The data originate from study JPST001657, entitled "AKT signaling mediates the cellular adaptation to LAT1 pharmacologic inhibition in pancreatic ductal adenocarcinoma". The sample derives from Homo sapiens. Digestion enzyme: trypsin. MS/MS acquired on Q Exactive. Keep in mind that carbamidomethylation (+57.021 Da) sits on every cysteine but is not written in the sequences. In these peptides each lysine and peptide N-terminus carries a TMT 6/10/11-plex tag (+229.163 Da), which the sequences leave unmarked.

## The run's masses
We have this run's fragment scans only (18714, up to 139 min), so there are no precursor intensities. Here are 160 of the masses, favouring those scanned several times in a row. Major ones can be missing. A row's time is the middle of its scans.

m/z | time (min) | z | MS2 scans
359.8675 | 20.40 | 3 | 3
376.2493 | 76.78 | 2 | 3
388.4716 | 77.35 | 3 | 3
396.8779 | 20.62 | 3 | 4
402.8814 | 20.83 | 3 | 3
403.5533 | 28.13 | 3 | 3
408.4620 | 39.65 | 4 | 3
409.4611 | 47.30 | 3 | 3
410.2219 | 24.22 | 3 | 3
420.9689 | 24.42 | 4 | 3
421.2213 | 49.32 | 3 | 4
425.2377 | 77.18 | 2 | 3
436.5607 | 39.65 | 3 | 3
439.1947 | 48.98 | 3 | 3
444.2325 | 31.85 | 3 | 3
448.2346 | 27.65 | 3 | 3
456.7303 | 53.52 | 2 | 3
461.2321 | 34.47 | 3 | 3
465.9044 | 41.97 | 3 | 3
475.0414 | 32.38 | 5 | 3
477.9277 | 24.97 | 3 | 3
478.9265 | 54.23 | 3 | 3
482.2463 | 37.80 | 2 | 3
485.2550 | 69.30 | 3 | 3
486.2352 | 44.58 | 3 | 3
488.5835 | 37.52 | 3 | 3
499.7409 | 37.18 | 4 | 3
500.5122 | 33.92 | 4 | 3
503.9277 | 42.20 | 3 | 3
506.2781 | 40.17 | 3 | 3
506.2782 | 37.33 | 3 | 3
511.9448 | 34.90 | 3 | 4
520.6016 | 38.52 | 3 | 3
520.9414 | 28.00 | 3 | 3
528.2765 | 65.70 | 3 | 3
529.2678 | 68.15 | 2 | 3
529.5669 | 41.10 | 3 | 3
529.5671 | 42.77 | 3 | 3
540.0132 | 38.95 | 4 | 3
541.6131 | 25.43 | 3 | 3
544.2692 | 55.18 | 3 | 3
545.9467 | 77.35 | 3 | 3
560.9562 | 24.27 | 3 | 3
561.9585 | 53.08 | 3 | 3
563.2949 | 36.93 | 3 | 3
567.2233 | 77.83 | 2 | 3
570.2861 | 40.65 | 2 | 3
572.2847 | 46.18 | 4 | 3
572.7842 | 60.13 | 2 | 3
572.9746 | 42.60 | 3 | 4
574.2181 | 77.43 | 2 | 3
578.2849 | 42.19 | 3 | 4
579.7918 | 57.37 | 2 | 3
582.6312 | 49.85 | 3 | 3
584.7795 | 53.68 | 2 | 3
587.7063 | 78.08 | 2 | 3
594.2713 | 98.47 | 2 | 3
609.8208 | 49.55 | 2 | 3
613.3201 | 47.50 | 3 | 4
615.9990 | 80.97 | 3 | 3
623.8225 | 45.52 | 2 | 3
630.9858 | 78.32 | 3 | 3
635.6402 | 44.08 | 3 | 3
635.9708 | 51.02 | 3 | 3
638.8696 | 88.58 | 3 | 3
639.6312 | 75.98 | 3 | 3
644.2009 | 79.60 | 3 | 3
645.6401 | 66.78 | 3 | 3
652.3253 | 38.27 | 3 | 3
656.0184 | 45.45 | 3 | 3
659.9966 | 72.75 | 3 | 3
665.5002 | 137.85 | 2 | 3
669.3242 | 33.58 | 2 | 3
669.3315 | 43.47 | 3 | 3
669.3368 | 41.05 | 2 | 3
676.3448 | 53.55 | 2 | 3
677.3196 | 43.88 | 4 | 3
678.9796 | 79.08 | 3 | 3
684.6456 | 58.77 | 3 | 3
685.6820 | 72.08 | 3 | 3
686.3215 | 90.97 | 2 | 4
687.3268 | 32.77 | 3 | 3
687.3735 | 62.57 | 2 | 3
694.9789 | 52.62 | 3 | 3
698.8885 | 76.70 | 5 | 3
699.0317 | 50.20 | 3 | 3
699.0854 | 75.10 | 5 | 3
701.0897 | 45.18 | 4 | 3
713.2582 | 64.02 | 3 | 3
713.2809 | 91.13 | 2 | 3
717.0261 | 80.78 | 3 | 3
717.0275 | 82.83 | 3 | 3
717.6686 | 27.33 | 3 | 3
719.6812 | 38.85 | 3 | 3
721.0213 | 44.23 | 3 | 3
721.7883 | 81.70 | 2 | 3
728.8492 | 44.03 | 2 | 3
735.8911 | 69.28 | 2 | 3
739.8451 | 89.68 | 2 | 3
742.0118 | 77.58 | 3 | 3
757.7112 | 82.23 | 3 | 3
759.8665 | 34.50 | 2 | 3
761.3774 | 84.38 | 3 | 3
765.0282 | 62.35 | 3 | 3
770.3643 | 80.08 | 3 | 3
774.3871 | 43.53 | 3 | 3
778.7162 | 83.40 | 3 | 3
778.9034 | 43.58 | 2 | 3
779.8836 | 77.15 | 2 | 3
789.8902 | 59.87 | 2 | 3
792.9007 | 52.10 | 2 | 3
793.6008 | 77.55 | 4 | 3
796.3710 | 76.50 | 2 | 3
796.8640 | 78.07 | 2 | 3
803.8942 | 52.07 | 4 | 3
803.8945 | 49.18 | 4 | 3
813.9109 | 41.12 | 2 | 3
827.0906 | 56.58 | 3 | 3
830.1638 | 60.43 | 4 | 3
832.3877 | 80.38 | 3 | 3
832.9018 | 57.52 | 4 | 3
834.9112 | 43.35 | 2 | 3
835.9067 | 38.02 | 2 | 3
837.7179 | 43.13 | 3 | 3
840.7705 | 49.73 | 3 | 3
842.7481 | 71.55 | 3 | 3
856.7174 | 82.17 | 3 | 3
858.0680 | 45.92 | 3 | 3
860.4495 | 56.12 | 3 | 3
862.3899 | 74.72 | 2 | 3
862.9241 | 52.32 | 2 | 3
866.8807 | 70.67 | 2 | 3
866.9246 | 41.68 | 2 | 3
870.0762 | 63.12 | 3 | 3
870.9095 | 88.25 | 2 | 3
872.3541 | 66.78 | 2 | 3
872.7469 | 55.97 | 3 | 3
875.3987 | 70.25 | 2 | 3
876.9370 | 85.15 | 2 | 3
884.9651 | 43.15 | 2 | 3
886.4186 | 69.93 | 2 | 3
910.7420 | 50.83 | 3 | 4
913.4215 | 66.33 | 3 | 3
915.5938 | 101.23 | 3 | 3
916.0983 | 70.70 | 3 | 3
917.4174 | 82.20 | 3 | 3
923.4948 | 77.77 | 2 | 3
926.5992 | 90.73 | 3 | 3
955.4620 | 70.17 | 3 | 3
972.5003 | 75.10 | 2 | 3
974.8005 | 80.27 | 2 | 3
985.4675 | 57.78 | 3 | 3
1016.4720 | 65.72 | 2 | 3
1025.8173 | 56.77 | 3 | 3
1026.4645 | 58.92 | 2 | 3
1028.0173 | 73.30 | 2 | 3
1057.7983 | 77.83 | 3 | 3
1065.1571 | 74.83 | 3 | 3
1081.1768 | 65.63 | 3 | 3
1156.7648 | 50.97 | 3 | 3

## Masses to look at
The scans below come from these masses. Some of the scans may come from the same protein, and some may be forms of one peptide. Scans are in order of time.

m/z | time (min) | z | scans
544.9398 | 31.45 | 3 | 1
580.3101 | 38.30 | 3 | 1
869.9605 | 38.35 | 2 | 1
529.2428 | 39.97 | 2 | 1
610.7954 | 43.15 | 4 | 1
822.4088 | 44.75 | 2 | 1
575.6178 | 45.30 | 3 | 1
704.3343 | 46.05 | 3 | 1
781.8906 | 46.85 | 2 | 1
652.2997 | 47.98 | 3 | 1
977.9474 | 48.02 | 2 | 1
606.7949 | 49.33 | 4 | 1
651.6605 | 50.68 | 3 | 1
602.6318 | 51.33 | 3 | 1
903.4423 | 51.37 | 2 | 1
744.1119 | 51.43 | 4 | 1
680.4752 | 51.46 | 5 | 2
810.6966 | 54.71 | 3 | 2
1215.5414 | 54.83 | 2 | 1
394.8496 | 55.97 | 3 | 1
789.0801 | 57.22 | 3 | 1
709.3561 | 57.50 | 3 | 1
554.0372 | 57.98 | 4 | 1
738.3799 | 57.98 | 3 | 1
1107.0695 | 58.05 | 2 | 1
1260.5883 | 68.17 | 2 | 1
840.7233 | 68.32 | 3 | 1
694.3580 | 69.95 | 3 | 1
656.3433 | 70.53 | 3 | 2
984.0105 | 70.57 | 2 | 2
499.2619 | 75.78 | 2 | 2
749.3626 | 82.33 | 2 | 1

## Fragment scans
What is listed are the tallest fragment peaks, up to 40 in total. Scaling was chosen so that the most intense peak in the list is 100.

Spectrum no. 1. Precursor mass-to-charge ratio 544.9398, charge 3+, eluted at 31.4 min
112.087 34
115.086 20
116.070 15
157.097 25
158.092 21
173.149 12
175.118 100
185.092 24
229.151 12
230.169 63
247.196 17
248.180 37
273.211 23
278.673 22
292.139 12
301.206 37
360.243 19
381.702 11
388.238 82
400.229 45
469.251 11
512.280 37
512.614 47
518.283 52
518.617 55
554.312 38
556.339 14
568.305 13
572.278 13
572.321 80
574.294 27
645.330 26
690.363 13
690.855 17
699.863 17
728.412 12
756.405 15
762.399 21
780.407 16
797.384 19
What it could be:
1. ASPSPSPGRS[Phospho]PQR (confidence 0.75)
2. ASPSPS[Phospho]PGRSPQR (confidence 0.05)
Source protein: Protein ELYS (AHCTF1, Q8WYP5), if the peptide is right
Annotation (top candidate): 112.087 imm. R-NH3, 157.097 SP-CO internal, 158.092 y1-NH3+, 175.118 y1+, 185.092 SP internal, 230.169 cleaved tag, 273.211 a1+, 301.206 b1+, 360.243 a2+, 388.238 b2+, 400.229 y3+, 469.251 y4-H3PO4+, 512.280 p-H3PO4+++, 512.614 p-H3PO4+++ 13C, 554.312 b4-H2O+, 568.305 b10-H3PO4++, 572.321 b4+, 728.412 a6+, 756.405 b6+

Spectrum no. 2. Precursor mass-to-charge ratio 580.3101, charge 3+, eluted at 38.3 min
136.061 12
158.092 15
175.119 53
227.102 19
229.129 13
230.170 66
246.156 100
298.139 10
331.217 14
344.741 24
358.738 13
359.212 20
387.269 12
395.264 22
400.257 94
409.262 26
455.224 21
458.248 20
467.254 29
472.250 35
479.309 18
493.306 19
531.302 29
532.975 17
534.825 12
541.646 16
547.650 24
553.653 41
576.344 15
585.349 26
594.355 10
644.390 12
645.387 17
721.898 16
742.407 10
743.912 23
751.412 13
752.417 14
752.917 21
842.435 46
What it could be:
1. EKT[Phospho]PATTPEAR (confidence 0.95)
Source protein: THO complex subunit 2 (THOC2, Q8NI27)
Annotation: 158.092 y1-NH3+, 175.119 y1+, 227.102 PE internal, 229.129 y2-NH3+, 230.170 cleaved tag, 246.156 y2+, 298.139 PEA internal, 331.217 a1+, 358.738 b2++, 359.212 b1+, 400.257 b3-H3PO4++, 455.224 y4-NH3+, 472.250 y4+, 534.825 b6-H3PO4++, 547.650 p-H3PO4+++, 585.349 b7-H3PO4++, 842.435 y8+

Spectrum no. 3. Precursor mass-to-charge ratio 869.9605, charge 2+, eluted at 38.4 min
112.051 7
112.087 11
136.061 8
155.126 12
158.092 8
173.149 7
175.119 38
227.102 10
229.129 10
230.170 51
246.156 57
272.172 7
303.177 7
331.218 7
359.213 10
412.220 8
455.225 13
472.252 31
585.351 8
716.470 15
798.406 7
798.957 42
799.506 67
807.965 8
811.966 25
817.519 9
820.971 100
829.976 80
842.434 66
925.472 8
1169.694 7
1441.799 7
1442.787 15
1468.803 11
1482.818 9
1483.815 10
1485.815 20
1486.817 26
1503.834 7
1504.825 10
The same neutral mass as scan 2, at another charge and at about the same time. The peaks in common include that scan's b1+, y1+, y2+, y4+ and y8+.
What it could be:
1. EKT[Phospho]PATTPEAR (confidence 0.80)
2. EKTPATT[Phospho]PEAR (confidence 0.15)
Source protein: THO complex subunit 2 (THOC2, Q8NI27)
Annotation (top candidate): 112.087 imm. R-NH3, 158.092 y1-NH3+, 175.119 y1+, 227.102 PE internal, 229.129 y2-NH3+, 230.170 cleaved tag, 246.156 y2+, 331.218 a1+, 359.213 b1+, 455.225 y4-NH3+, 472.252 y4+, 585.351 b7-H3PO4++, 716.470 b2+, 799.506 b3-H3PO4+, 820.971 p-H3PO4++, 842.434 y8+, 925.472 y9-H3PO4+, 1169.694 b7-H3PO4+

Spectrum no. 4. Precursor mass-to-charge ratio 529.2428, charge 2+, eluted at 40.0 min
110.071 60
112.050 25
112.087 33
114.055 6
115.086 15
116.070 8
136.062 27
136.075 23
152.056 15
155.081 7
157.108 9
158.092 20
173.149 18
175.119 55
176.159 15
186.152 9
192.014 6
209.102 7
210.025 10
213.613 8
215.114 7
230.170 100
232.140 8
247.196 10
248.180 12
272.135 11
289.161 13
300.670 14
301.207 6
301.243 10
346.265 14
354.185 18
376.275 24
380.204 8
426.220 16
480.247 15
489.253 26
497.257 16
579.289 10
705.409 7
What it could be: unidentified

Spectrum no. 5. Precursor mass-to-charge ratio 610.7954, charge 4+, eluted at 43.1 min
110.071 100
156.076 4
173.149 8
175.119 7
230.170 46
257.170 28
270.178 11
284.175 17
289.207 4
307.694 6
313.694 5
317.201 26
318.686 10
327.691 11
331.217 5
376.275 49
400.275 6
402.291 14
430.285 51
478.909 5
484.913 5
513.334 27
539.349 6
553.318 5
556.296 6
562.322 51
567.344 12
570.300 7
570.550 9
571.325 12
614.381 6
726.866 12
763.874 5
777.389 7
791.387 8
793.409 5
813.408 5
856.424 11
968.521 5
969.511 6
What it could be:
1. SLHSVSEERT[Phospho]DEM[Oxidation]THK (confidence 0.40)
2. SLHS[Phospho]VSEERTDEM[Oxidation]THK (confidence 0.30)
3. SLHSVS[Phospho]EERTDEM[Oxidation]THK (confidence 0.25)
Source protein: Protein ELYS (AHCTF1, Q8WYP5)
Annotation (top candidate): 110.071 imm. H, 230.170 cleaved tag, 257.170 y2++, 284.175 b3++, 289.207 a1+, 307.694 y3++, 317.201 b1+, 318.686 b4-H2O++, 327.691 b4++, 376.275 y1+, 402.291 a2+, 430.285 b2+, 513.334 y2+, 539.349 a3+, 567.344 b3+, 614.381 y3+, 726.866 b11-H3PO4++, 791.387 b12-H3PO4++, 969.511 b7+

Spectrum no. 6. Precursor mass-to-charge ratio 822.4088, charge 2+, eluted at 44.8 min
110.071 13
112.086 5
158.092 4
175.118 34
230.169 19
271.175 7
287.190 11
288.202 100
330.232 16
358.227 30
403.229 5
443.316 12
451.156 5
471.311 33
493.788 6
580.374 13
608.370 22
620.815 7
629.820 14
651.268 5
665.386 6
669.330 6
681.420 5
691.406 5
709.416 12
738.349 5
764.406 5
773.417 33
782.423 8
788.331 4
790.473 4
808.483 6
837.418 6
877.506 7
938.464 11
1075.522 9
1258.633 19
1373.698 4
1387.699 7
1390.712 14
What it could be:
1. GALHTVS[Phospho]HEDIR (confidence 0.99)
Source protein: Liprin-alpha-1 (PPFIA1, Q13136)
Annotation: 110.071 imm. H, 112.086 imm. R-NH3, 158.092 y1-NH3+, 175.118 y1+, 230.169 cleaved tag, 271.175 y2-NH3+, 287.190 b1+, 288.202 y2+, 330.232 a2+, 358.227 b2+, 403.229 y3+, 443.316 a3+, 471.311 b3+, 580.374 a4+, 608.370 b4+, 629.820 b10-H3PO4++, 669.330 y5+, 681.420 a5+, 691.406 b5-H2O+, 709.416 b5+, 738.349 y6-H3PO4+, 773.417 p-H3PO4++, 790.473 b6-H2O+, 808.483 b6+, 837.418 y7-H3PO4+, 877.506 b7-H3PO4+, 938.464 y8-H3PO4+, 1075.522 y9-H3PO4+, 1258.633 b10-H3PO4+

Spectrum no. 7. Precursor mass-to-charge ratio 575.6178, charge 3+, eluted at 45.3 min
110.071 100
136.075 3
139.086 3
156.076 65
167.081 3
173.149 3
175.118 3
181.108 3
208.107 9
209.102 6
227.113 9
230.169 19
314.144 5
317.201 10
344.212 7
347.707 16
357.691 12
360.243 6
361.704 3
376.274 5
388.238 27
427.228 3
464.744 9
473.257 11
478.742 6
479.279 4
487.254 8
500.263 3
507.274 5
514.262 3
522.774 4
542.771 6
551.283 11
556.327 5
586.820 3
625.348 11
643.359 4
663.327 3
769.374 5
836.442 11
What it could be:
1. SAPAS[Phospho]PNHAGVLSAH (confidence 0.99)
Source protein: Forkhead box protein K2 (FOXK2, Q01167)
Annotation: 110.071 imm. H, 156.076 y1+, 209.102 y2-H2O+, 227.113 y2+, 230.169 cleaved tag, 314.144 y3+, 317.201 b1+, 360.243 a2+, 388.238 b2+, 427.228 y4+, 487.254 b8-H3PO4++, 522.774 b9-H3PO4++, 551.283 b10-H3PO4++, 556.327 b4+, 625.348 b5-H3PO4+, 836.442 b7-H3PO4+

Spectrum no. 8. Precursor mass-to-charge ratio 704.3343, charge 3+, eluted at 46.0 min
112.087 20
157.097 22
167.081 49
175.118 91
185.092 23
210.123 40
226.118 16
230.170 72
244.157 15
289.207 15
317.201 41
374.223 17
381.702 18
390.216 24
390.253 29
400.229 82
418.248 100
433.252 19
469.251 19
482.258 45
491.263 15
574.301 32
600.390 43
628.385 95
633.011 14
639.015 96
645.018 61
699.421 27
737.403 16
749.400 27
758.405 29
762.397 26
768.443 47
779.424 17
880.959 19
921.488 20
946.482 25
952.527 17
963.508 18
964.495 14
What it could be:
1. STPLAS[Phospho]PSPSPGRS[Phospho]PQR (confidence 0.95)
Source protein: Protein ELYS (AHCTF1, Q8WYP5)
Annotation: 112.087 imm. R-NH3, 157.097 PS-CO internal, 167.081 PS-H2O internal, 175.118 y1+, 185.092 PS internal, 226.118 PQ internal, 230.170 cleaved tag, 289.207 a1+, 317.201 b1+, 390.216 y7-H3PO4++, 390.253 a2+, 400.229 y3+, 418.248 b2+, 469.251 y4-H3PO4+, 482.258 y9-H3PO4++, 574.301 y11-H3PO4++, 600.390 a4+, 628.385 b4+, 699.421 b5+, 768.443 b6-H3PO4+, 779.424 y7-H3PO4+, 952.527 b8-H3PO4+, 963.508 y9-H3PO4+

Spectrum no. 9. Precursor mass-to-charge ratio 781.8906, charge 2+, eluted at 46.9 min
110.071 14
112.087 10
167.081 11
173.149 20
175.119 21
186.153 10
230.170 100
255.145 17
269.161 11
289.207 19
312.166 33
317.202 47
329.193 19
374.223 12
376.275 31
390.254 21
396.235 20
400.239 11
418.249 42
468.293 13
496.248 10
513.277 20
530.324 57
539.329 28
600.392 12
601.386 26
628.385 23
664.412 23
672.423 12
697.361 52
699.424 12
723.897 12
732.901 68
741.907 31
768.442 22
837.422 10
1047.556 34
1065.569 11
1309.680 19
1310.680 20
Compared with scan 8, the neutral mass is about 548.21 Da lighter. Recurring here: that scan's b1+, b2+, b4+, b5+ and y1+.
What it could be:
1. STPLAS[Phospho]PSPSPGR (confidence 0.99)
Source protein: Protein ELYS (AHCTF1, Q8WYP5)
Annotation: 112.087 imm. R-NH3, 175.119 y1+, 230.170 cleaved tag, 289.207 a1+, 312.166 y3-NH3+, 317.202 b1+, 329.193 y3+, 390.254 a2+, 400.239 b2-H2O+, 418.249 b2+, 496.248 y5-NH3+, 513.277 y5+, 600.392 a4+, 628.385 b4+, 697.361 y7+, 699.424 b5+, 732.901 p-H3PO4++, 768.442 b6-H3PO4+, 837.422 y9-H3PO4+, 1047.556 y11-H3PO4+

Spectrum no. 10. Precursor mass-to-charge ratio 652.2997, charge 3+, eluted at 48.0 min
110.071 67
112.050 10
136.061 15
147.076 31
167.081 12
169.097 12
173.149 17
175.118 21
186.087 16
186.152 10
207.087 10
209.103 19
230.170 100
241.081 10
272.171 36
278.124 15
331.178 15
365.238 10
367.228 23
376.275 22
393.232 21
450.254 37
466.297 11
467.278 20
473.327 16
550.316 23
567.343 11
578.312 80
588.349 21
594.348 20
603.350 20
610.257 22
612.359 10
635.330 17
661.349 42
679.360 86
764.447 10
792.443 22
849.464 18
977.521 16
What it could be:
1. YGQTLGQAQAHS[Phospho]QEQ (confidence 0.99)
Source protein: Far upstream element-binding protein 3 (FUBP3, Q96I24)
Annotation: 110.071 imm. H, 147.076 y1+, 186.087 GQ internal, 209.103 AH internal, 230.170 cleaved tag, 365.238 a1+, 393.232 b1+, 450.254 b2+, 550.316 a3+, 578.312 b3+, 610.257 y5-H3PO4+, 661.349 b4-H2O+, 679.360 b4+, 764.447 a5+, 792.443 b5+, 849.464 b6+, 977.521 b7+

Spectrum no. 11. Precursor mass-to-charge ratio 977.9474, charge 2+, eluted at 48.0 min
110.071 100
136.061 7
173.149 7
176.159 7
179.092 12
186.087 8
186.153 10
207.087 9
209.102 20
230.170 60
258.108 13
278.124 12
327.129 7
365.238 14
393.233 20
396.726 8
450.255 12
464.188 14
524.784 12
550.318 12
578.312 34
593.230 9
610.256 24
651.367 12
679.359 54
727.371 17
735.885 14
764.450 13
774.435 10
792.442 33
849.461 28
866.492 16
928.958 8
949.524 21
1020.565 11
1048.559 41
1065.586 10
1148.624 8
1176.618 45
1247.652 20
The same neutral mass as scan 10, in a different charge state and at about the same time. The peaks in common include that scan's b1+, b2+, b3+, b4+, b5+ and b6+.
What it could be:
1. YGQTLGQAQAHS[Phospho]QEQ (confidence 0.99)
Source protein: Far upstream element-binding protein 3 (FUBP3, Q96I24)
Annotation: 110.071 imm. H, 186.087 GQ internal, 209.102 AH internal, 230.170 cleaved tag, 258.108 y2-H2O+, 365.238 a1+, 393.233 b1+, 450.255 b2+, 550.318 a3+, 578.312 b3+, 610.256 y5-H3PO4+, 651.367 a4+, 679.359 b4+, 727.371 b12-H3PO4++, 764.450 a5+, 774.435 b5-H2O+, 792.442 b5+, 849.461 b6+, 928.958 p-H3PO4++, 1020.565 a8+, 1048.559 b8+, 1148.624 a9+, 1176.618 b9+, 1247.652 b10+

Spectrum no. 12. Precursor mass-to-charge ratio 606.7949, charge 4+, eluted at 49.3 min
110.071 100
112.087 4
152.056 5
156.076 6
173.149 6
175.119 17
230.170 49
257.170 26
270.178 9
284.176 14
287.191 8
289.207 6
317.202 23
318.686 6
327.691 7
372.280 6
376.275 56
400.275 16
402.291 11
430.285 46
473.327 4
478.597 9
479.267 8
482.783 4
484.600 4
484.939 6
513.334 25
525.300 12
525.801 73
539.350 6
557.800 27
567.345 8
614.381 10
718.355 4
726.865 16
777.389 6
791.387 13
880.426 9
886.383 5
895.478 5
What it could be:
1. SLHS[Phospho]VSEERTDEMTHK (confidence 0.40)
2. SLHSVS[Phospho]EERTDEMTHK (confidence 0.30)
3. SLHSVSEERT[Phospho]DEMTHK (confidence 0.25)
Source protein: Protein ELYS (AHCTF1, Q8WYP5)
Annotation (top candidate): 110.071 imm. H, 112.087 imm. R-NH3, 230.170 cleaved tag, 257.170 y2++, 284.176 b3++, 289.207 a1+, 317.202 b1+, 318.686 b4-H3PO4++, 376.275 y1+, 402.291 a2+, 430.285 b2+, 513.334 y2+, 539.350 a3+, 567.345 b3+, 614.381 y3+, 726.865 b11-H3PO4++, 791.387 b12-H3PO4++, 880.426 y13-H3PO4++

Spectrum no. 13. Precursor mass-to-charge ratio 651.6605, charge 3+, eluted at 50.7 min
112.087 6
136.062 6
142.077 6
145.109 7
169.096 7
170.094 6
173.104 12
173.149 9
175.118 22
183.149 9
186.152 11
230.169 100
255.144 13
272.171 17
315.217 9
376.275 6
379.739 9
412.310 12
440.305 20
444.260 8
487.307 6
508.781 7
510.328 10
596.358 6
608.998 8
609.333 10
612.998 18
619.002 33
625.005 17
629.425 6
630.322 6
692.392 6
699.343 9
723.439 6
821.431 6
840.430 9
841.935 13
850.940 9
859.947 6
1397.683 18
What it could be:
1. PLSS[Phospho]GGEEEEKPR (confidence 0.70)
2. PLS[Phospho]SGGEEEEKPR (confidence 0.30)
Source protein: Cell cycle and apoptosis regulator protein 2 (CCAR2, Q8N163)
Annotation (top candidate): 112.087 imm. R-NH3, 175.118 y1+, 230.169 cleaved tag, 255.144 y2-NH3+, 272.171 y2+, 315.217 y3++, 379.739 y4++, 412.310 a2+, 440.305 b2+, 444.260 y5++, 508.781 y6++, 596.358 b4-H3PO4+, 619.002 p-H3PO4+++, 629.425 y3+, 630.322 y9++

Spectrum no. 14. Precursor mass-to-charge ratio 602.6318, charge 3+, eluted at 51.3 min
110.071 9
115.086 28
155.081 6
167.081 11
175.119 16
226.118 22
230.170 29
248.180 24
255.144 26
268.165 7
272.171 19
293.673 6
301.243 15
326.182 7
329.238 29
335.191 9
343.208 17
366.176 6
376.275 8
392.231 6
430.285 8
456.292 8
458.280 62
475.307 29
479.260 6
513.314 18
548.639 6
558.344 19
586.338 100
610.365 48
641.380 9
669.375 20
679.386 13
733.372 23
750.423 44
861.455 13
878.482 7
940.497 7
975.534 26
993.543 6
What it could be:
1. VEQM[Oxidation]PQAS[Phospho]PGLAPR (confidence 0.99)
Source protein: MICAL-like protein 1 (MICALL1, Q8N3F8)
Annotation: 155.081 PG internal, 175.119 y1+, 226.118 PQ internal, 230.170 cleaved tag, 255.144 y2-NH3+, 268.165 PGL internal, 272.171 y2+, 301.243 a1+, 326.182 y3-NH3+, 329.238 b1+, 343.208 y3+, 430.285 a2+, 456.292 y4+, 458.280 b2+, 513.314 y5+, 558.344 a3+, 586.338 b3+, 610.365 y6+, 669.375 b4-CH4SO+, 679.386 y7-H3PO4+, 733.372 b4+, 750.423 y8-H3PO4+, 878.482 y9-H3PO4+, 975.534 y10-H3PO4+

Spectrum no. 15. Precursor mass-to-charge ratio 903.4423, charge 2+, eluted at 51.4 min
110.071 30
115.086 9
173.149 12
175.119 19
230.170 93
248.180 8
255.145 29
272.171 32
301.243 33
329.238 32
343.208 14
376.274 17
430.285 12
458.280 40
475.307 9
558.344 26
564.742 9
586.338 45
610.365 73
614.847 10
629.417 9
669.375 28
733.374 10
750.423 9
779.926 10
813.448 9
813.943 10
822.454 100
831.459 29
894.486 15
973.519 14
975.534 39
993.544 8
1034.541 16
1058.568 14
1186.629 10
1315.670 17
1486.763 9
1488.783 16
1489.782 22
Same neutral mass as scan 14, in a different charge state and at about the same time. Recurring here: that scan's b1+, b2+, b3+, b4+, y1+, y2+, y3+ and y6+.
What it could be:
1. VEQM[Oxidation]PQAS[Phospho]PGLAPR (confidence 0.99)
Source protein: MICAL-like protein 1 (MICALL1, Q8N3F8)
Annotation: 175.119 y1+, 230.170 cleaved tag, 255.145 y2-NH3+, 272.171 y2+, 301.243 a1+, 329.238 b1+, 343.208 y3+, 430.285 a2+, 458.280 b2+, 558.344 a3+, 586.338 b3+, 610.365 y6+, 669.375 b4-CH4SO+, 733.374 b4+, 750.423 y8-H3PO4+, 894.486 b6-CH4SO+, 975.534 y10-H3PO4+

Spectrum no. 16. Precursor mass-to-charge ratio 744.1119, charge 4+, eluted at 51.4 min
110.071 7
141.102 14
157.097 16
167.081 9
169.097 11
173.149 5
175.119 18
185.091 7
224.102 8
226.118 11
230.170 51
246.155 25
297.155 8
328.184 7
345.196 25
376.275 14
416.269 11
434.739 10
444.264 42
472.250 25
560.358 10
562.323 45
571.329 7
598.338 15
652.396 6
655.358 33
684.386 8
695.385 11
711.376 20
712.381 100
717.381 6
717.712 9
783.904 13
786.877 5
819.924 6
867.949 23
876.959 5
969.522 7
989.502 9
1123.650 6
What it could be:
1. DVPGGGPSSSAPAGAEADGPKAS[Phospho]PEAR (confidence 0.90)
Source protein: MICAL-like protein 1 (MICALL1, Q8N3F8)
Annotation: 141.102 AP-CO internal, 157.097 PS-CO internal, 167.081 PS-H2O internal, 169.097 AP internal, 175.119 y1+, 185.091 PS internal, 226.118 PAG internal, 230.170 cleaved tag, 246.155 y2+, 297.155 APAG internal, 345.196 b1+, 416.269 a2+, 444.264 b2+, 472.250 y4+, 562.323 y9-H3PO4++, 598.338 b4+, 655.358 b5+, 684.386 a6+, 712.381 b6+, 783.904 y14-H3PO4++, 867.949 y16-H3PO4++

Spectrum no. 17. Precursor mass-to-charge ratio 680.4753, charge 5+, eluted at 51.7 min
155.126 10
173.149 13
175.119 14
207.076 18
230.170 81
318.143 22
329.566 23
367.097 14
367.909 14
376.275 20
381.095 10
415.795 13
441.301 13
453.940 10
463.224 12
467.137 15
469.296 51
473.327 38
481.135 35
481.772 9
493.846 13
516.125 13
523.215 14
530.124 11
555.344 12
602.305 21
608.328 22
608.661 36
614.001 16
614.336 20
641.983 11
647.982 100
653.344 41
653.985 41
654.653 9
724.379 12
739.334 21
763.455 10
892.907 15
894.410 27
What it could be: no peptide assigned

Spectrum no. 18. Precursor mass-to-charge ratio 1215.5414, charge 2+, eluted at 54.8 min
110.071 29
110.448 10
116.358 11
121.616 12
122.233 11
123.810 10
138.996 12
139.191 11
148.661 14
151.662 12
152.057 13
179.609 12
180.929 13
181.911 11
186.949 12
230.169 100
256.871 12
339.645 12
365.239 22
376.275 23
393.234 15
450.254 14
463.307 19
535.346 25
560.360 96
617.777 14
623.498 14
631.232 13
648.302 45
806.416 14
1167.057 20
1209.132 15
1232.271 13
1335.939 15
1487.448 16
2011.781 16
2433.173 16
What it could be:
1. YGLQDS[Phospho]DEEEEEHPSK (confidence 0.90)
Source protein: Nuclear pore complex protein Nup98-Nup96 (NUP98, P52948)
Annotation: 110.071 imm. H, 230.169 cleaved tag, 365.239 a1+, 376.275 y1+, 393.234 b1+, 450.254 b2+, 463.307 y2+, 535.346 a3+, 560.360 y3+, 806.416 b5+

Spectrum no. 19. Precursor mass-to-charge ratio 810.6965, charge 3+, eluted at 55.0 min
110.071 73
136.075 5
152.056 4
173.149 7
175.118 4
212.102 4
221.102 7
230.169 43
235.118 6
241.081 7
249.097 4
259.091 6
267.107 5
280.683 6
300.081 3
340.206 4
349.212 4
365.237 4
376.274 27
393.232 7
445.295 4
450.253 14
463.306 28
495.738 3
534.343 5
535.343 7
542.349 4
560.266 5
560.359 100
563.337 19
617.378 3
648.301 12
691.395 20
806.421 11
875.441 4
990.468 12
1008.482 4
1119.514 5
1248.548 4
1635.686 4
The same neutral mass as scan 18, at another charge and at about the same time. Recurring here: scan 18's b1+, b2+, b5+, y1+, y2+ and y3+.
What it could be:
1. YGLQDS[Phospho]DEEEEEHPSK (confidence 0.99)
Source protein: Nuclear pore complex protein Nup98-Nup96 (NUP98, P52948)
Annotation: 110.071 imm. H, 136.075 imm. Y, 230.169 cleaved tag, 235.118 HP internal, 241.081 EE-H2O internal, 249.097 EH-H2O internal, 259.091 EE internal, 267.107 EH internal, 280.683 y3++, 340.206 y4-H2O++, 349.212 y4++, 365.237 a1+, 376.274 y1+, 393.232 b1+, 445.295 y2-H2O+, 450.253 b2+, 463.306 y2+, 535.343 a3+, 542.349 y3-H2O+, 560.359 y3+, 563.337 b3+, 691.395 b4+, 806.421 b5+, 875.441 b6-H3PO4+, 990.468 b7-H3PO4+, 1119.514 b8-H3PO4+, 1248.548 b9-H3PO4+, 1635.686 b12-H3PO4+

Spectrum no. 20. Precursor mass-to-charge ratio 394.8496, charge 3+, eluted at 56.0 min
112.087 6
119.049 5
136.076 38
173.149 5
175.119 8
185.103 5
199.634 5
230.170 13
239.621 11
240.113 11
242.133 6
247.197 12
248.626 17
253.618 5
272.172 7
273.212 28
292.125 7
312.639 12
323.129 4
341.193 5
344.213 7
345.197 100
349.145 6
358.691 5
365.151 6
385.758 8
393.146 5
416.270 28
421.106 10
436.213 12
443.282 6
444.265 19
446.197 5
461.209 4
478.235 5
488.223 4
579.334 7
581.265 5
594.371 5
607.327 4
What it could be: no reliable match

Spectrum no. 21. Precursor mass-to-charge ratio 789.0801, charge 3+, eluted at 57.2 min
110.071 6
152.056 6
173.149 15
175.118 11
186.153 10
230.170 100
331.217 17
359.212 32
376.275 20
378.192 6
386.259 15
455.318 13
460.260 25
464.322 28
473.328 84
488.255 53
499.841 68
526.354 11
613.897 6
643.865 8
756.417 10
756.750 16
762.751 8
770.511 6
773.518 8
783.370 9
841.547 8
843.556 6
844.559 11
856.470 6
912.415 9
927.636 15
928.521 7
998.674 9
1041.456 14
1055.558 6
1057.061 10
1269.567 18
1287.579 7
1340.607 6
What it could be:
1. EEPS[Phospho]EEEIDAPKPK (confidence 0.99)
Source protein: Nucleolar RNA helicase 2 (DDX21, Q9NR30)
Annotation: 230.170 cleaved tag, 331.217 a1+, 359.212 b1+, 376.275 y1+, 455.318 y2-H2O+, 460.260 a2+, 464.322 y4++, 473.328 y2+, 488.255 b2+, 499.841 y5++, 526.354 APK internal, 613.897 y7++, 756.417 p-H3PO4+++, 756.750 p-H3PO4+++ 13C, 783.370 b5-H3PO4+, 912.415 b6-H3PO4+, 927.636 y4+, 998.674 y5+, 1041.456 b7-H3PO4+, 1269.567 b9-H3PO4+, 1340.607 b10-H3PO4+

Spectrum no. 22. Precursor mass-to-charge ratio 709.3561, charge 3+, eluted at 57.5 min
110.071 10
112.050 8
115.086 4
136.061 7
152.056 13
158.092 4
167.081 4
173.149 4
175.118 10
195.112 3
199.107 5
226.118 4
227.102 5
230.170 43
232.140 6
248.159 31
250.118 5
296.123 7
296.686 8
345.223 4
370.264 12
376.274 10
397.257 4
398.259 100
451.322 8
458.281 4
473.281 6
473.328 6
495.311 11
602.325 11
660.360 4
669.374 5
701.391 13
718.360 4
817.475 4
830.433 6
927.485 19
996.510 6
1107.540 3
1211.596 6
What it could be:
1. PAPPPQSQS[Phospho]PEVEQLGR (confidence 0.95)
2. PAPPPQS[Phospho]QSPEVEQLGR (confidence 0.05)
Source protein: Nuclear pore complex protein Nup98-Nup96 (NUP98, P52948)
Annotation (top candidate): 158.092 y1-NH3+, 175.118 y1+, 195.112 PP internal, 199.107 PE-CO internal, 226.118 PQ internal, 227.102 PE internal, 230.170 cleaved tag, 232.140 y2+, 345.223 y3+, 370.264 a2+, 398.259 b2+, 473.281 y4+, 495.311 b3+, 602.325 y5+, 701.391 y6+, 817.475 b6+, 830.433 y7+, 927.485 y8+, 996.510 y9-H3PO4+, 1211.596 y11-H3PO4+

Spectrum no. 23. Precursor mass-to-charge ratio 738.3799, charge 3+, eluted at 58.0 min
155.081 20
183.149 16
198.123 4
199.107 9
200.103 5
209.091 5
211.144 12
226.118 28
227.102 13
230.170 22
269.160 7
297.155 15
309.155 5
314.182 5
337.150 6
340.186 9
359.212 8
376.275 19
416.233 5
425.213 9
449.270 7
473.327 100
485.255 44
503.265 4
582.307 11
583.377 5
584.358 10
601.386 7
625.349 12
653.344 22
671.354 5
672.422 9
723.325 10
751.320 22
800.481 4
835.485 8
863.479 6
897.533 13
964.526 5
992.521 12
What it could be:
1. EGS[Phospho]PAPLEPEPGAAQPK (confidence 0.99)
Source protein: Forkhead box protein K2 (FOXK2, Q01167)
Annotation: 155.081 PG internal, 183.149 PL-CO internal, 198.123 QP-CO internal, 199.107 EP-CO internal, 200.103 AQ internal, 209.091 EP-H2O internal, 211.144 PL internal, 226.118 QP internal, 227.102 EP internal, 230.170 cleaved tag, 297.155 AQP internal, 340.186 PLE internal, 359.212 b1+, 376.275 y1+, 416.233 b2+, 425.213 PGAAQ internal, 449.270 y7++, 473.327 y2+, 485.255 b3-H3PO4+, 582.307 b4-H3PO4+, 583.377 y3-H2O+, 584.358 y3-NH3+, 601.386 y3+, 653.344 b5-H3PO4+, 672.422 y4+, 723.325 a5+, 751.320 b5+, 800.481 y6+, 863.479 b7-H3PO4+, 897.533 y7+, 992.521 b8-H3PO4+

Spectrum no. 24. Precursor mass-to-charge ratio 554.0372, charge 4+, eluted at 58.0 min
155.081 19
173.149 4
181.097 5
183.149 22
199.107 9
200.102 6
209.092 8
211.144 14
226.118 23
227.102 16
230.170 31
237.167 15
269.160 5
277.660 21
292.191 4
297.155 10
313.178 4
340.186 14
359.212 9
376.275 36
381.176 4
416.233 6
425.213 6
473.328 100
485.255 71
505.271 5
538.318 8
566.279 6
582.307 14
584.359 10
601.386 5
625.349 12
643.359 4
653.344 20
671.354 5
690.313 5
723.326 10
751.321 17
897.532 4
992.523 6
The same neutral mass as scan 23, at another charge and at about the same time. The peaks in common include scan 23's b1+, b2+, b5+, y1+, y2+, y3+ and y7+.
What it could be:
1. EGS[Phospho]PAPLEPEPGAAQPK (confidence 0.99)
Source protein: Forkhead box protein K2 (FOXK2, Q01167)
Annotation: 155.081 PG internal, 183.149 PL-CO internal, 199.107 EP-CO internal, 200.102 AQ internal, 209.092 EP-H2O internal, 211.144 PL internal, 226.118 QP internal, 227.102 EP internal, 230.170 cleaved tag, 237.167 y2++, 297.155 AQP internal, 340.186 PLE internal, 359.212 b1+, 376.275 y1+, 381.176 PEPG internal, 416.233 b2+, 425.213 PGAAQ internal, 473.328 y2+, 485.255 b3-H3PO4+, 566.279 PLEPE internal, 582.307 b4-H3PO4+, 584.359 y3-NH3+, 601.386 y3+, 653.344 b5-H3PO4+, 723.326 a5+, 751.321 b5+, 897.532 y7+, 992.523 b8-H3PO4+

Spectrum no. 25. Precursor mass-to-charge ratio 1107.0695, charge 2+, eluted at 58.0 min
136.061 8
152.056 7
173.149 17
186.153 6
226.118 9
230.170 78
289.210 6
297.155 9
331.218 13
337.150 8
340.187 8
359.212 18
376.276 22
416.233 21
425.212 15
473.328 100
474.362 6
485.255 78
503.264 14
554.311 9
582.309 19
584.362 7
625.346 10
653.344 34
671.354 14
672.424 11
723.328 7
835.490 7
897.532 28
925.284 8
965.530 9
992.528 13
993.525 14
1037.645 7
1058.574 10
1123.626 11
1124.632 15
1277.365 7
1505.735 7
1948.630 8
Same neutral mass as scan 24, in a different charge state and at about the same time. The peaks in common include that scan's b1+, b2+, y1+, y2+ and y7+.
What it could be:
1. EGS[Phospho]PAPLEPEPGAAQPK (confidence 0.99)
Source protein: Forkhead box protein K2 (FOXK2, Q01167)
Annotation: 226.118 QP internal, 230.170 cleaved tag, 297.155 AQP internal, 331.218 a1+, 340.187 PLE internal, 359.212 b1+, 376.276 y1+, 416.233 b2+, 425.212 PGAAQ internal, 473.328 y2+, 485.255 b3-H3PO4+, 582.309 b4-H3PO4+, 584.362 y3-NH3+, 653.344 b5-H3PO4+, 672.424 y4+, 897.532 y7+, 992.528 b8-H3PO4+, 993.525 b8-H3PO4+ 13C, 1123.626 y9+, 1124.632 y9+ 13C

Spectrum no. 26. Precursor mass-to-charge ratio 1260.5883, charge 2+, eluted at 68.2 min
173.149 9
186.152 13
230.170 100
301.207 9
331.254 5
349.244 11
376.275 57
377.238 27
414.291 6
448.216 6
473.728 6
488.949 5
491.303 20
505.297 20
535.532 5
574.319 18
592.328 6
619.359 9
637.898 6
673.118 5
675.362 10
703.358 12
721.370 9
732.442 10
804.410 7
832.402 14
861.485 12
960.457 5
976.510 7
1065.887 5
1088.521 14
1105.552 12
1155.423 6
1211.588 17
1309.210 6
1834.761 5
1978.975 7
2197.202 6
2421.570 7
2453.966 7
What it could be:
1. FQS[Phospho]EEQQQTEDELQDK (confidence 0.90)
Source protein: Beta-casein (CSN2, P02666, Bos taurus), a common contaminant
Annotation: 230.170 cleaved tag, 349.244 a1+, 376.275 y1+, 377.238 b1+, 491.303 y2+, 505.297 b2+, 574.319 b3-H3PO4+, 619.359 y3+, 703.358 b4-H3PO4+, 732.442 y4+, 832.402 b5-H3PO4+, 861.485 y5+, 960.457 b6-H3PO4+, 976.510 y6+, 1088.521 b7-H3PO4+, 1105.552 y7+, 1211.588 p-H3PO4++

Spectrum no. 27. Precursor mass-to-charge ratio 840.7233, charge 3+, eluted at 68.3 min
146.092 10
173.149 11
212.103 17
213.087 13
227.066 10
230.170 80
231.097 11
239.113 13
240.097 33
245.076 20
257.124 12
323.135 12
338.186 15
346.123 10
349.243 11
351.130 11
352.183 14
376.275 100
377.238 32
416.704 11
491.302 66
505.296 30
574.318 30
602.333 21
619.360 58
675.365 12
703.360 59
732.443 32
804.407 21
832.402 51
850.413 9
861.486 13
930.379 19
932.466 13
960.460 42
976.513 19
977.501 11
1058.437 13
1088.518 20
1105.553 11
The same neutral mass as scan 26, in a different charge state and at about the same time. The peaks in common include scan 26's b2+, y1+, y2+, y3+, y4+, y5+, y6+ and y7+.
What it could be:
1. FQS[Phospho]EEQQQTEDELQDK (confidence 0.99)
Source protein: Beta-casein (CSN2, P02666, Bos taurus), a common contaminant
Annotation: 213.087 TE-H2O internal, 227.066 ED-H2O internal, 230.170 cleaved tag, 231.097 TE internal, 245.076 ED internal, 257.124 QQ internal, 346.123 TED internal, 349.243 a1+, 376.275 y1+, 377.238 b1+, 491.302 y2+, 505.296 b2+, 574.318 b3-H3PO4+, 602.333 y3-NH3+, 619.360 y3+, 703.360 b4-H3PO4+, 732.443 y4+, 832.402 b5-H3PO4+, 861.486 y5+, 930.379 b5+, 960.460 b6-H3PO4+, 976.513 y6+, 1058.437 b6+, 1088.518 b7-H3PO4+, 1105.553 y7+

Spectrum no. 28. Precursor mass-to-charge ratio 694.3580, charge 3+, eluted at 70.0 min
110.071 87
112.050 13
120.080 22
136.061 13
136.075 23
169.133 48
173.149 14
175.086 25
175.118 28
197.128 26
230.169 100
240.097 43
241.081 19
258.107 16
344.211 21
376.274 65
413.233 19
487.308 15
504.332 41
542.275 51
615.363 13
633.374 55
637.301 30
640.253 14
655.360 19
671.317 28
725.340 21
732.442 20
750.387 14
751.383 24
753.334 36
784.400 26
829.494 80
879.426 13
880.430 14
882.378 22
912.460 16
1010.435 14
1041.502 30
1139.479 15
What it could be:
1. NS[Phospho]EIEQEIPVEQK (confidence 0.99)
Source protein: Nucleolar RNA helicase 2 (DDX21, Q9NR30)
Annotation: 169.133 PV-CO internal, 197.128 PV internal, 230.169 cleaved tag, 240.097 EQ-H2O internal, 258.107 EQ internal, 344.211 b1+, 376.274 y1+, 413.233 b2-H3PO4+, 487.308 y2-NH3+, 504.332 y2+, 542.275 b3-H3PO4+, 615.363 y3-H2O+, 633.374 y3+, 640.253 b3+, 655.360 b4-H3PO4+, 725.340 a4+, 732.442 y4+, 753.334 b4+, 784.400 b5-H3PO4+, 829.494 y5+, 882.378 b5+, 912.460 b6-H3PO4+, 1010.435 b6+, 1041.502 b7-H3PO4+, 1139.479 b7+

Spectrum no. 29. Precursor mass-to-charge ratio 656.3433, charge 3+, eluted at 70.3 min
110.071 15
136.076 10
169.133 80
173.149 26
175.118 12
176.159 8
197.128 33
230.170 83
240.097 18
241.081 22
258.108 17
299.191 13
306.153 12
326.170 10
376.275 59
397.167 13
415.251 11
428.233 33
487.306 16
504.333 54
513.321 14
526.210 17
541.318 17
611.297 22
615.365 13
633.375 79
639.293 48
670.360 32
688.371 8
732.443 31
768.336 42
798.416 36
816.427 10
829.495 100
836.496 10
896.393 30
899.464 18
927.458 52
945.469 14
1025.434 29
Relative to scan 28, the neutral mass is about 114.04 Da lighter. The peaks in common include scan 28's y1+, y2+, y3+, y4+ and y5+. Shifted by that mass: that scan's b3+ to 526.210 (b2+ here), b4+ to 639.293 (b3+ here), b5+ to 768.336 (b4+ here), b6+ to 896.393 (b5+ here), b7+ to 1025.434 (b6+ here).
What it could be:
1. S[Phospho]EIEQEIPVEQK (confidence 0.99)
Source protein: Nucleolar RNA helicase 2 (DDX21, Q9NR30)
Annotation: 169.133 PV-CO internal, 197.128 PV internal, 230.170 cleaved tag, 240.097 EQ-H2O internal, 258.108 EQ internal, 326.170 PVE internal, 376.275 y1+, 397.167 b1+, 415.251 y5++, 428.233 b2-H3PO4+, 487.306 y2-NH3+, 504.333 y2+, 526.210 b2+, 541.318 b3-H3PO4+, 611.297 a3+, 615.365 y3-H2O+, 633.375 y3+, 639.293 b3+, 670.360 b4-H3PO4+, 732.443 y4+, 768.336 b4+, 798.416 b5-H3PO4+, 829.495 y5+, 896.393 b5+, 927.458 b6-H3PO4+, 1025.434 b6+

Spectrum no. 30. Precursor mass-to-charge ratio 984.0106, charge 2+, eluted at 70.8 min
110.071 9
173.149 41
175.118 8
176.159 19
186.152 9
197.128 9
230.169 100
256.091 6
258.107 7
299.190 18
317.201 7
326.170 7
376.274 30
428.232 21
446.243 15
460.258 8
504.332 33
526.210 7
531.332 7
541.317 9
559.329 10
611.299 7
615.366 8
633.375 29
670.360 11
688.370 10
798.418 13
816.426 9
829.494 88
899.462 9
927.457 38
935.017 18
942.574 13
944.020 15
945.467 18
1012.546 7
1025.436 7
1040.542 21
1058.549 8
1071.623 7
Same neutral mass as scan 29, in a different charge state. The peaks in common include that scan's b2+, b6+, y1+, y2+, y3+ and y5+.
What it could be:
1. S[Phospho]EIEQEIPVEQK (confidence 0.99)
Source protein: Nucleolar RNA helicase 2 (DDX21, Q9NR30)
Annotation: 197.128 PV internal, 230.169 cleaved tag, 258.107 EQ internal, 326.170 PVE internal, 376.274 y1+, 428.232 b2-H3PO4+, 504.332 y2+, 526.210 b2+, 541.317 b3-H3PO4+, 611.299 a3+, 615.366 y3-H2O+, 633.375 y3+, 670.360 b4-H3PO4+, 798.418 b5-H3PO4+, 829.494 y5+, 927.457 b6-H3PO4+, 935.017 p-H3PO4++, 942.574 y6+, 1025.436 b6+, 1040.542 b7-H3PO4+, 1071.623 y7+

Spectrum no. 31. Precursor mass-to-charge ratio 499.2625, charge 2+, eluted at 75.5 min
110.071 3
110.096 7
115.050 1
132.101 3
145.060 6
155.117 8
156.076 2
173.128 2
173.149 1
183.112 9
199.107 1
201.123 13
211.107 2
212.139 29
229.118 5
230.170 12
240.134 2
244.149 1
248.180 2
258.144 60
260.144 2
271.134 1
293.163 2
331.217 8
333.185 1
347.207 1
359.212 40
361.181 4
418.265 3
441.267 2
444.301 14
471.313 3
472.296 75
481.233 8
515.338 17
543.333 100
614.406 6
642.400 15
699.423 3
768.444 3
What it could be:
1. ELAVGS[Phospho]L (confidence 0.99)
Source protein: Nuclear pore complex protein Nup98-Nup96 (NUP98, P52948)
Annotation: 132.101 y1+, 201.123 y2-H3PO4+, 230.170 cleaved tag, 258.144 y3-H3PO4+, 331.217 a1+, 359.212 b1+, 444.301 a2+, 472.296 b2+, 515.338 a3+, 543.333 b3+, 614.406 a4+, 642.400 b4+, 699.423 b5+, 768.444 b6-H3PO4+

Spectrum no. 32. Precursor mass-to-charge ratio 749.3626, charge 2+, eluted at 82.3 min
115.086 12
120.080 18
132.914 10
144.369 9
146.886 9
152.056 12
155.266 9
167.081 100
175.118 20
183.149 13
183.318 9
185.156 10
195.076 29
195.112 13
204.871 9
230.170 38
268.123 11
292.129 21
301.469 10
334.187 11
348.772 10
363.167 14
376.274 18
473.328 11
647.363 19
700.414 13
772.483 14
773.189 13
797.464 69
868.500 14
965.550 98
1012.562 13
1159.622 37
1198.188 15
What it could be: not identified

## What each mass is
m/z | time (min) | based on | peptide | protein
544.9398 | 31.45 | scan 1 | ASPSPSPGRS[Phospho]PQR (uncertain) | AHCTF1, if the peptide is right
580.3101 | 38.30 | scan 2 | EKT[Phospho]PATTPEAR | THOC2
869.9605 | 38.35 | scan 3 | EKT[Phospho]PATTPEAR (site uncertain) | THOC2
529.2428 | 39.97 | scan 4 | no label | -
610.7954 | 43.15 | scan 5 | SLHSVSEERT[Phospho]DEM[Oxidation]THK (site uncertain) | AHCTF1
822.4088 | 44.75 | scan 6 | GALHTVS[Phospho]HEDIR | PPFIA1
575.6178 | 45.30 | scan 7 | SAPAS[Phospho]PNHAGVLSAH | FOXK2
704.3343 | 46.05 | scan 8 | STPLAS[Phospho]PSPSPGRS[Phospho]PQR | AHCTF1
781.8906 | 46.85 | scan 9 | STPLAS[Phospho]PSPSPGR | AHCTF1
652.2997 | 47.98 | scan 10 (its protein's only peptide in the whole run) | YGQTLGQAQAHS[Phospho]QEQ | FUBP3 (rests on one peptide)
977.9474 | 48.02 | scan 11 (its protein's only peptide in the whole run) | YGQTLGQAQAHS[Phospho]QEQ | FUBP3 (rests on one peptide)
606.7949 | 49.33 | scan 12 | SLHS[Phospho]VSEERTDEMTHK (site uncertain) | AHCTF1
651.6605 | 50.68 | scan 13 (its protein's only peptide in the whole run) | PLSS[Phospho]GGEEEEKPR (site uncertain) | CCAR2 (rests on one peptide)
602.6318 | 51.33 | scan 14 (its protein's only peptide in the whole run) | VEQM[Oxidation]PQAS[Phospho]PGLAPR | MICALL1 (rests on one peptide)
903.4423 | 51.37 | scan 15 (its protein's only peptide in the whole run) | VEQM[Oxidation]PQAS[Phospho]PGLAPR | MICALL1 (rests on one peptide)
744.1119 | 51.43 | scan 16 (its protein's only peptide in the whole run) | DVPGGGPSSSAPAGAEADGPKAS[Phospho]PEAR | MICALL1 (rests on one peptide)
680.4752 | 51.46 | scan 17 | no label | -
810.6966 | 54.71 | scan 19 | YGLQDS[Phospho]DEEEEEHPSK | NUP98
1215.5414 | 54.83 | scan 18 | YGLQDS[Phospho]DEEEEEHPSK | NUP98
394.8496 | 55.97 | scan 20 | no label | -
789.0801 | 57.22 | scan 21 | EEPS[Phospho]EEEIDAPKPK | DDX21
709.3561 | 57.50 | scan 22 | PAPPPQSQS[Phospho]PEVEQLGR (site uncertain) | NUP98
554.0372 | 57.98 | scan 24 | EGS[Phospho]PAPLEPEPGAAQPK | FOXK2
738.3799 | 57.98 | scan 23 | EGS[Phospho]PAPLEPEPGAAQPK | FOXK2
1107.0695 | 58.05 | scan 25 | EGS[Phospho]PAPLEPEPGAAQPK | FOXK2
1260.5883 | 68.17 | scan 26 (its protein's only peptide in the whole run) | FQS[Phospho]EEQQQTEDELQDK | CSN2 of Bos taurus, a contaminant (rests on one peptide)
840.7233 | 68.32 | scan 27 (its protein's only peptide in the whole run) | FQS[Phospho]EEQQQTEDELQDK | CSN2 of Bos taurus, a contaminant (rests on one peptide)
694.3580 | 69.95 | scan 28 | NS[Phospho]EIEQEIPVEQK | DDX21
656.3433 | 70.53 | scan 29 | S[Phospho]EIEQEIPVEQK | DDX21
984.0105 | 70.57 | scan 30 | S[Phospho]EIEQEIPVEQK | DDX21
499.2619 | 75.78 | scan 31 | ELAVGS[Phospho]L | NUP98
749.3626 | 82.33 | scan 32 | no label | -

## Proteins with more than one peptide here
- Scans 5, 8, 9 and 12: 3 peptides of Protein ELYS (AHCTF1, Q8WYP5). These scans cover residues 1209-1225 and 2060-2075 of its 2266 residues. Scan 1 may belong here too.
- Scans 7, 23, 24 and 25: 2 peptides of Forkhead box protein K2 (FOXK2, Q01167). These scans cover residues 369-383 and 396-412 of its 660 residues.
- Scans 14, 15 and 16: 2 peptides of MICAL-like protein 1 (MICALL1, Q8N3F8). These scans cover residues 251-277 and 571-584 of its 863 residues.
- Scans 18, 19, 22 and 31: 3 peptides of Nuclear pore complex protein Nup98-Nup96 (NUP98, P52948). These scans cover residues 883-898, 926-942 and 1811-1817 of its 1817 residues.
- Scans 21, 28, 29 and 30: 3 peptides of Nucleolar RNA helicase 2 (DDX21, Q9NR30). These scans cover residues 118-131 and 172-184 of its 783 residues.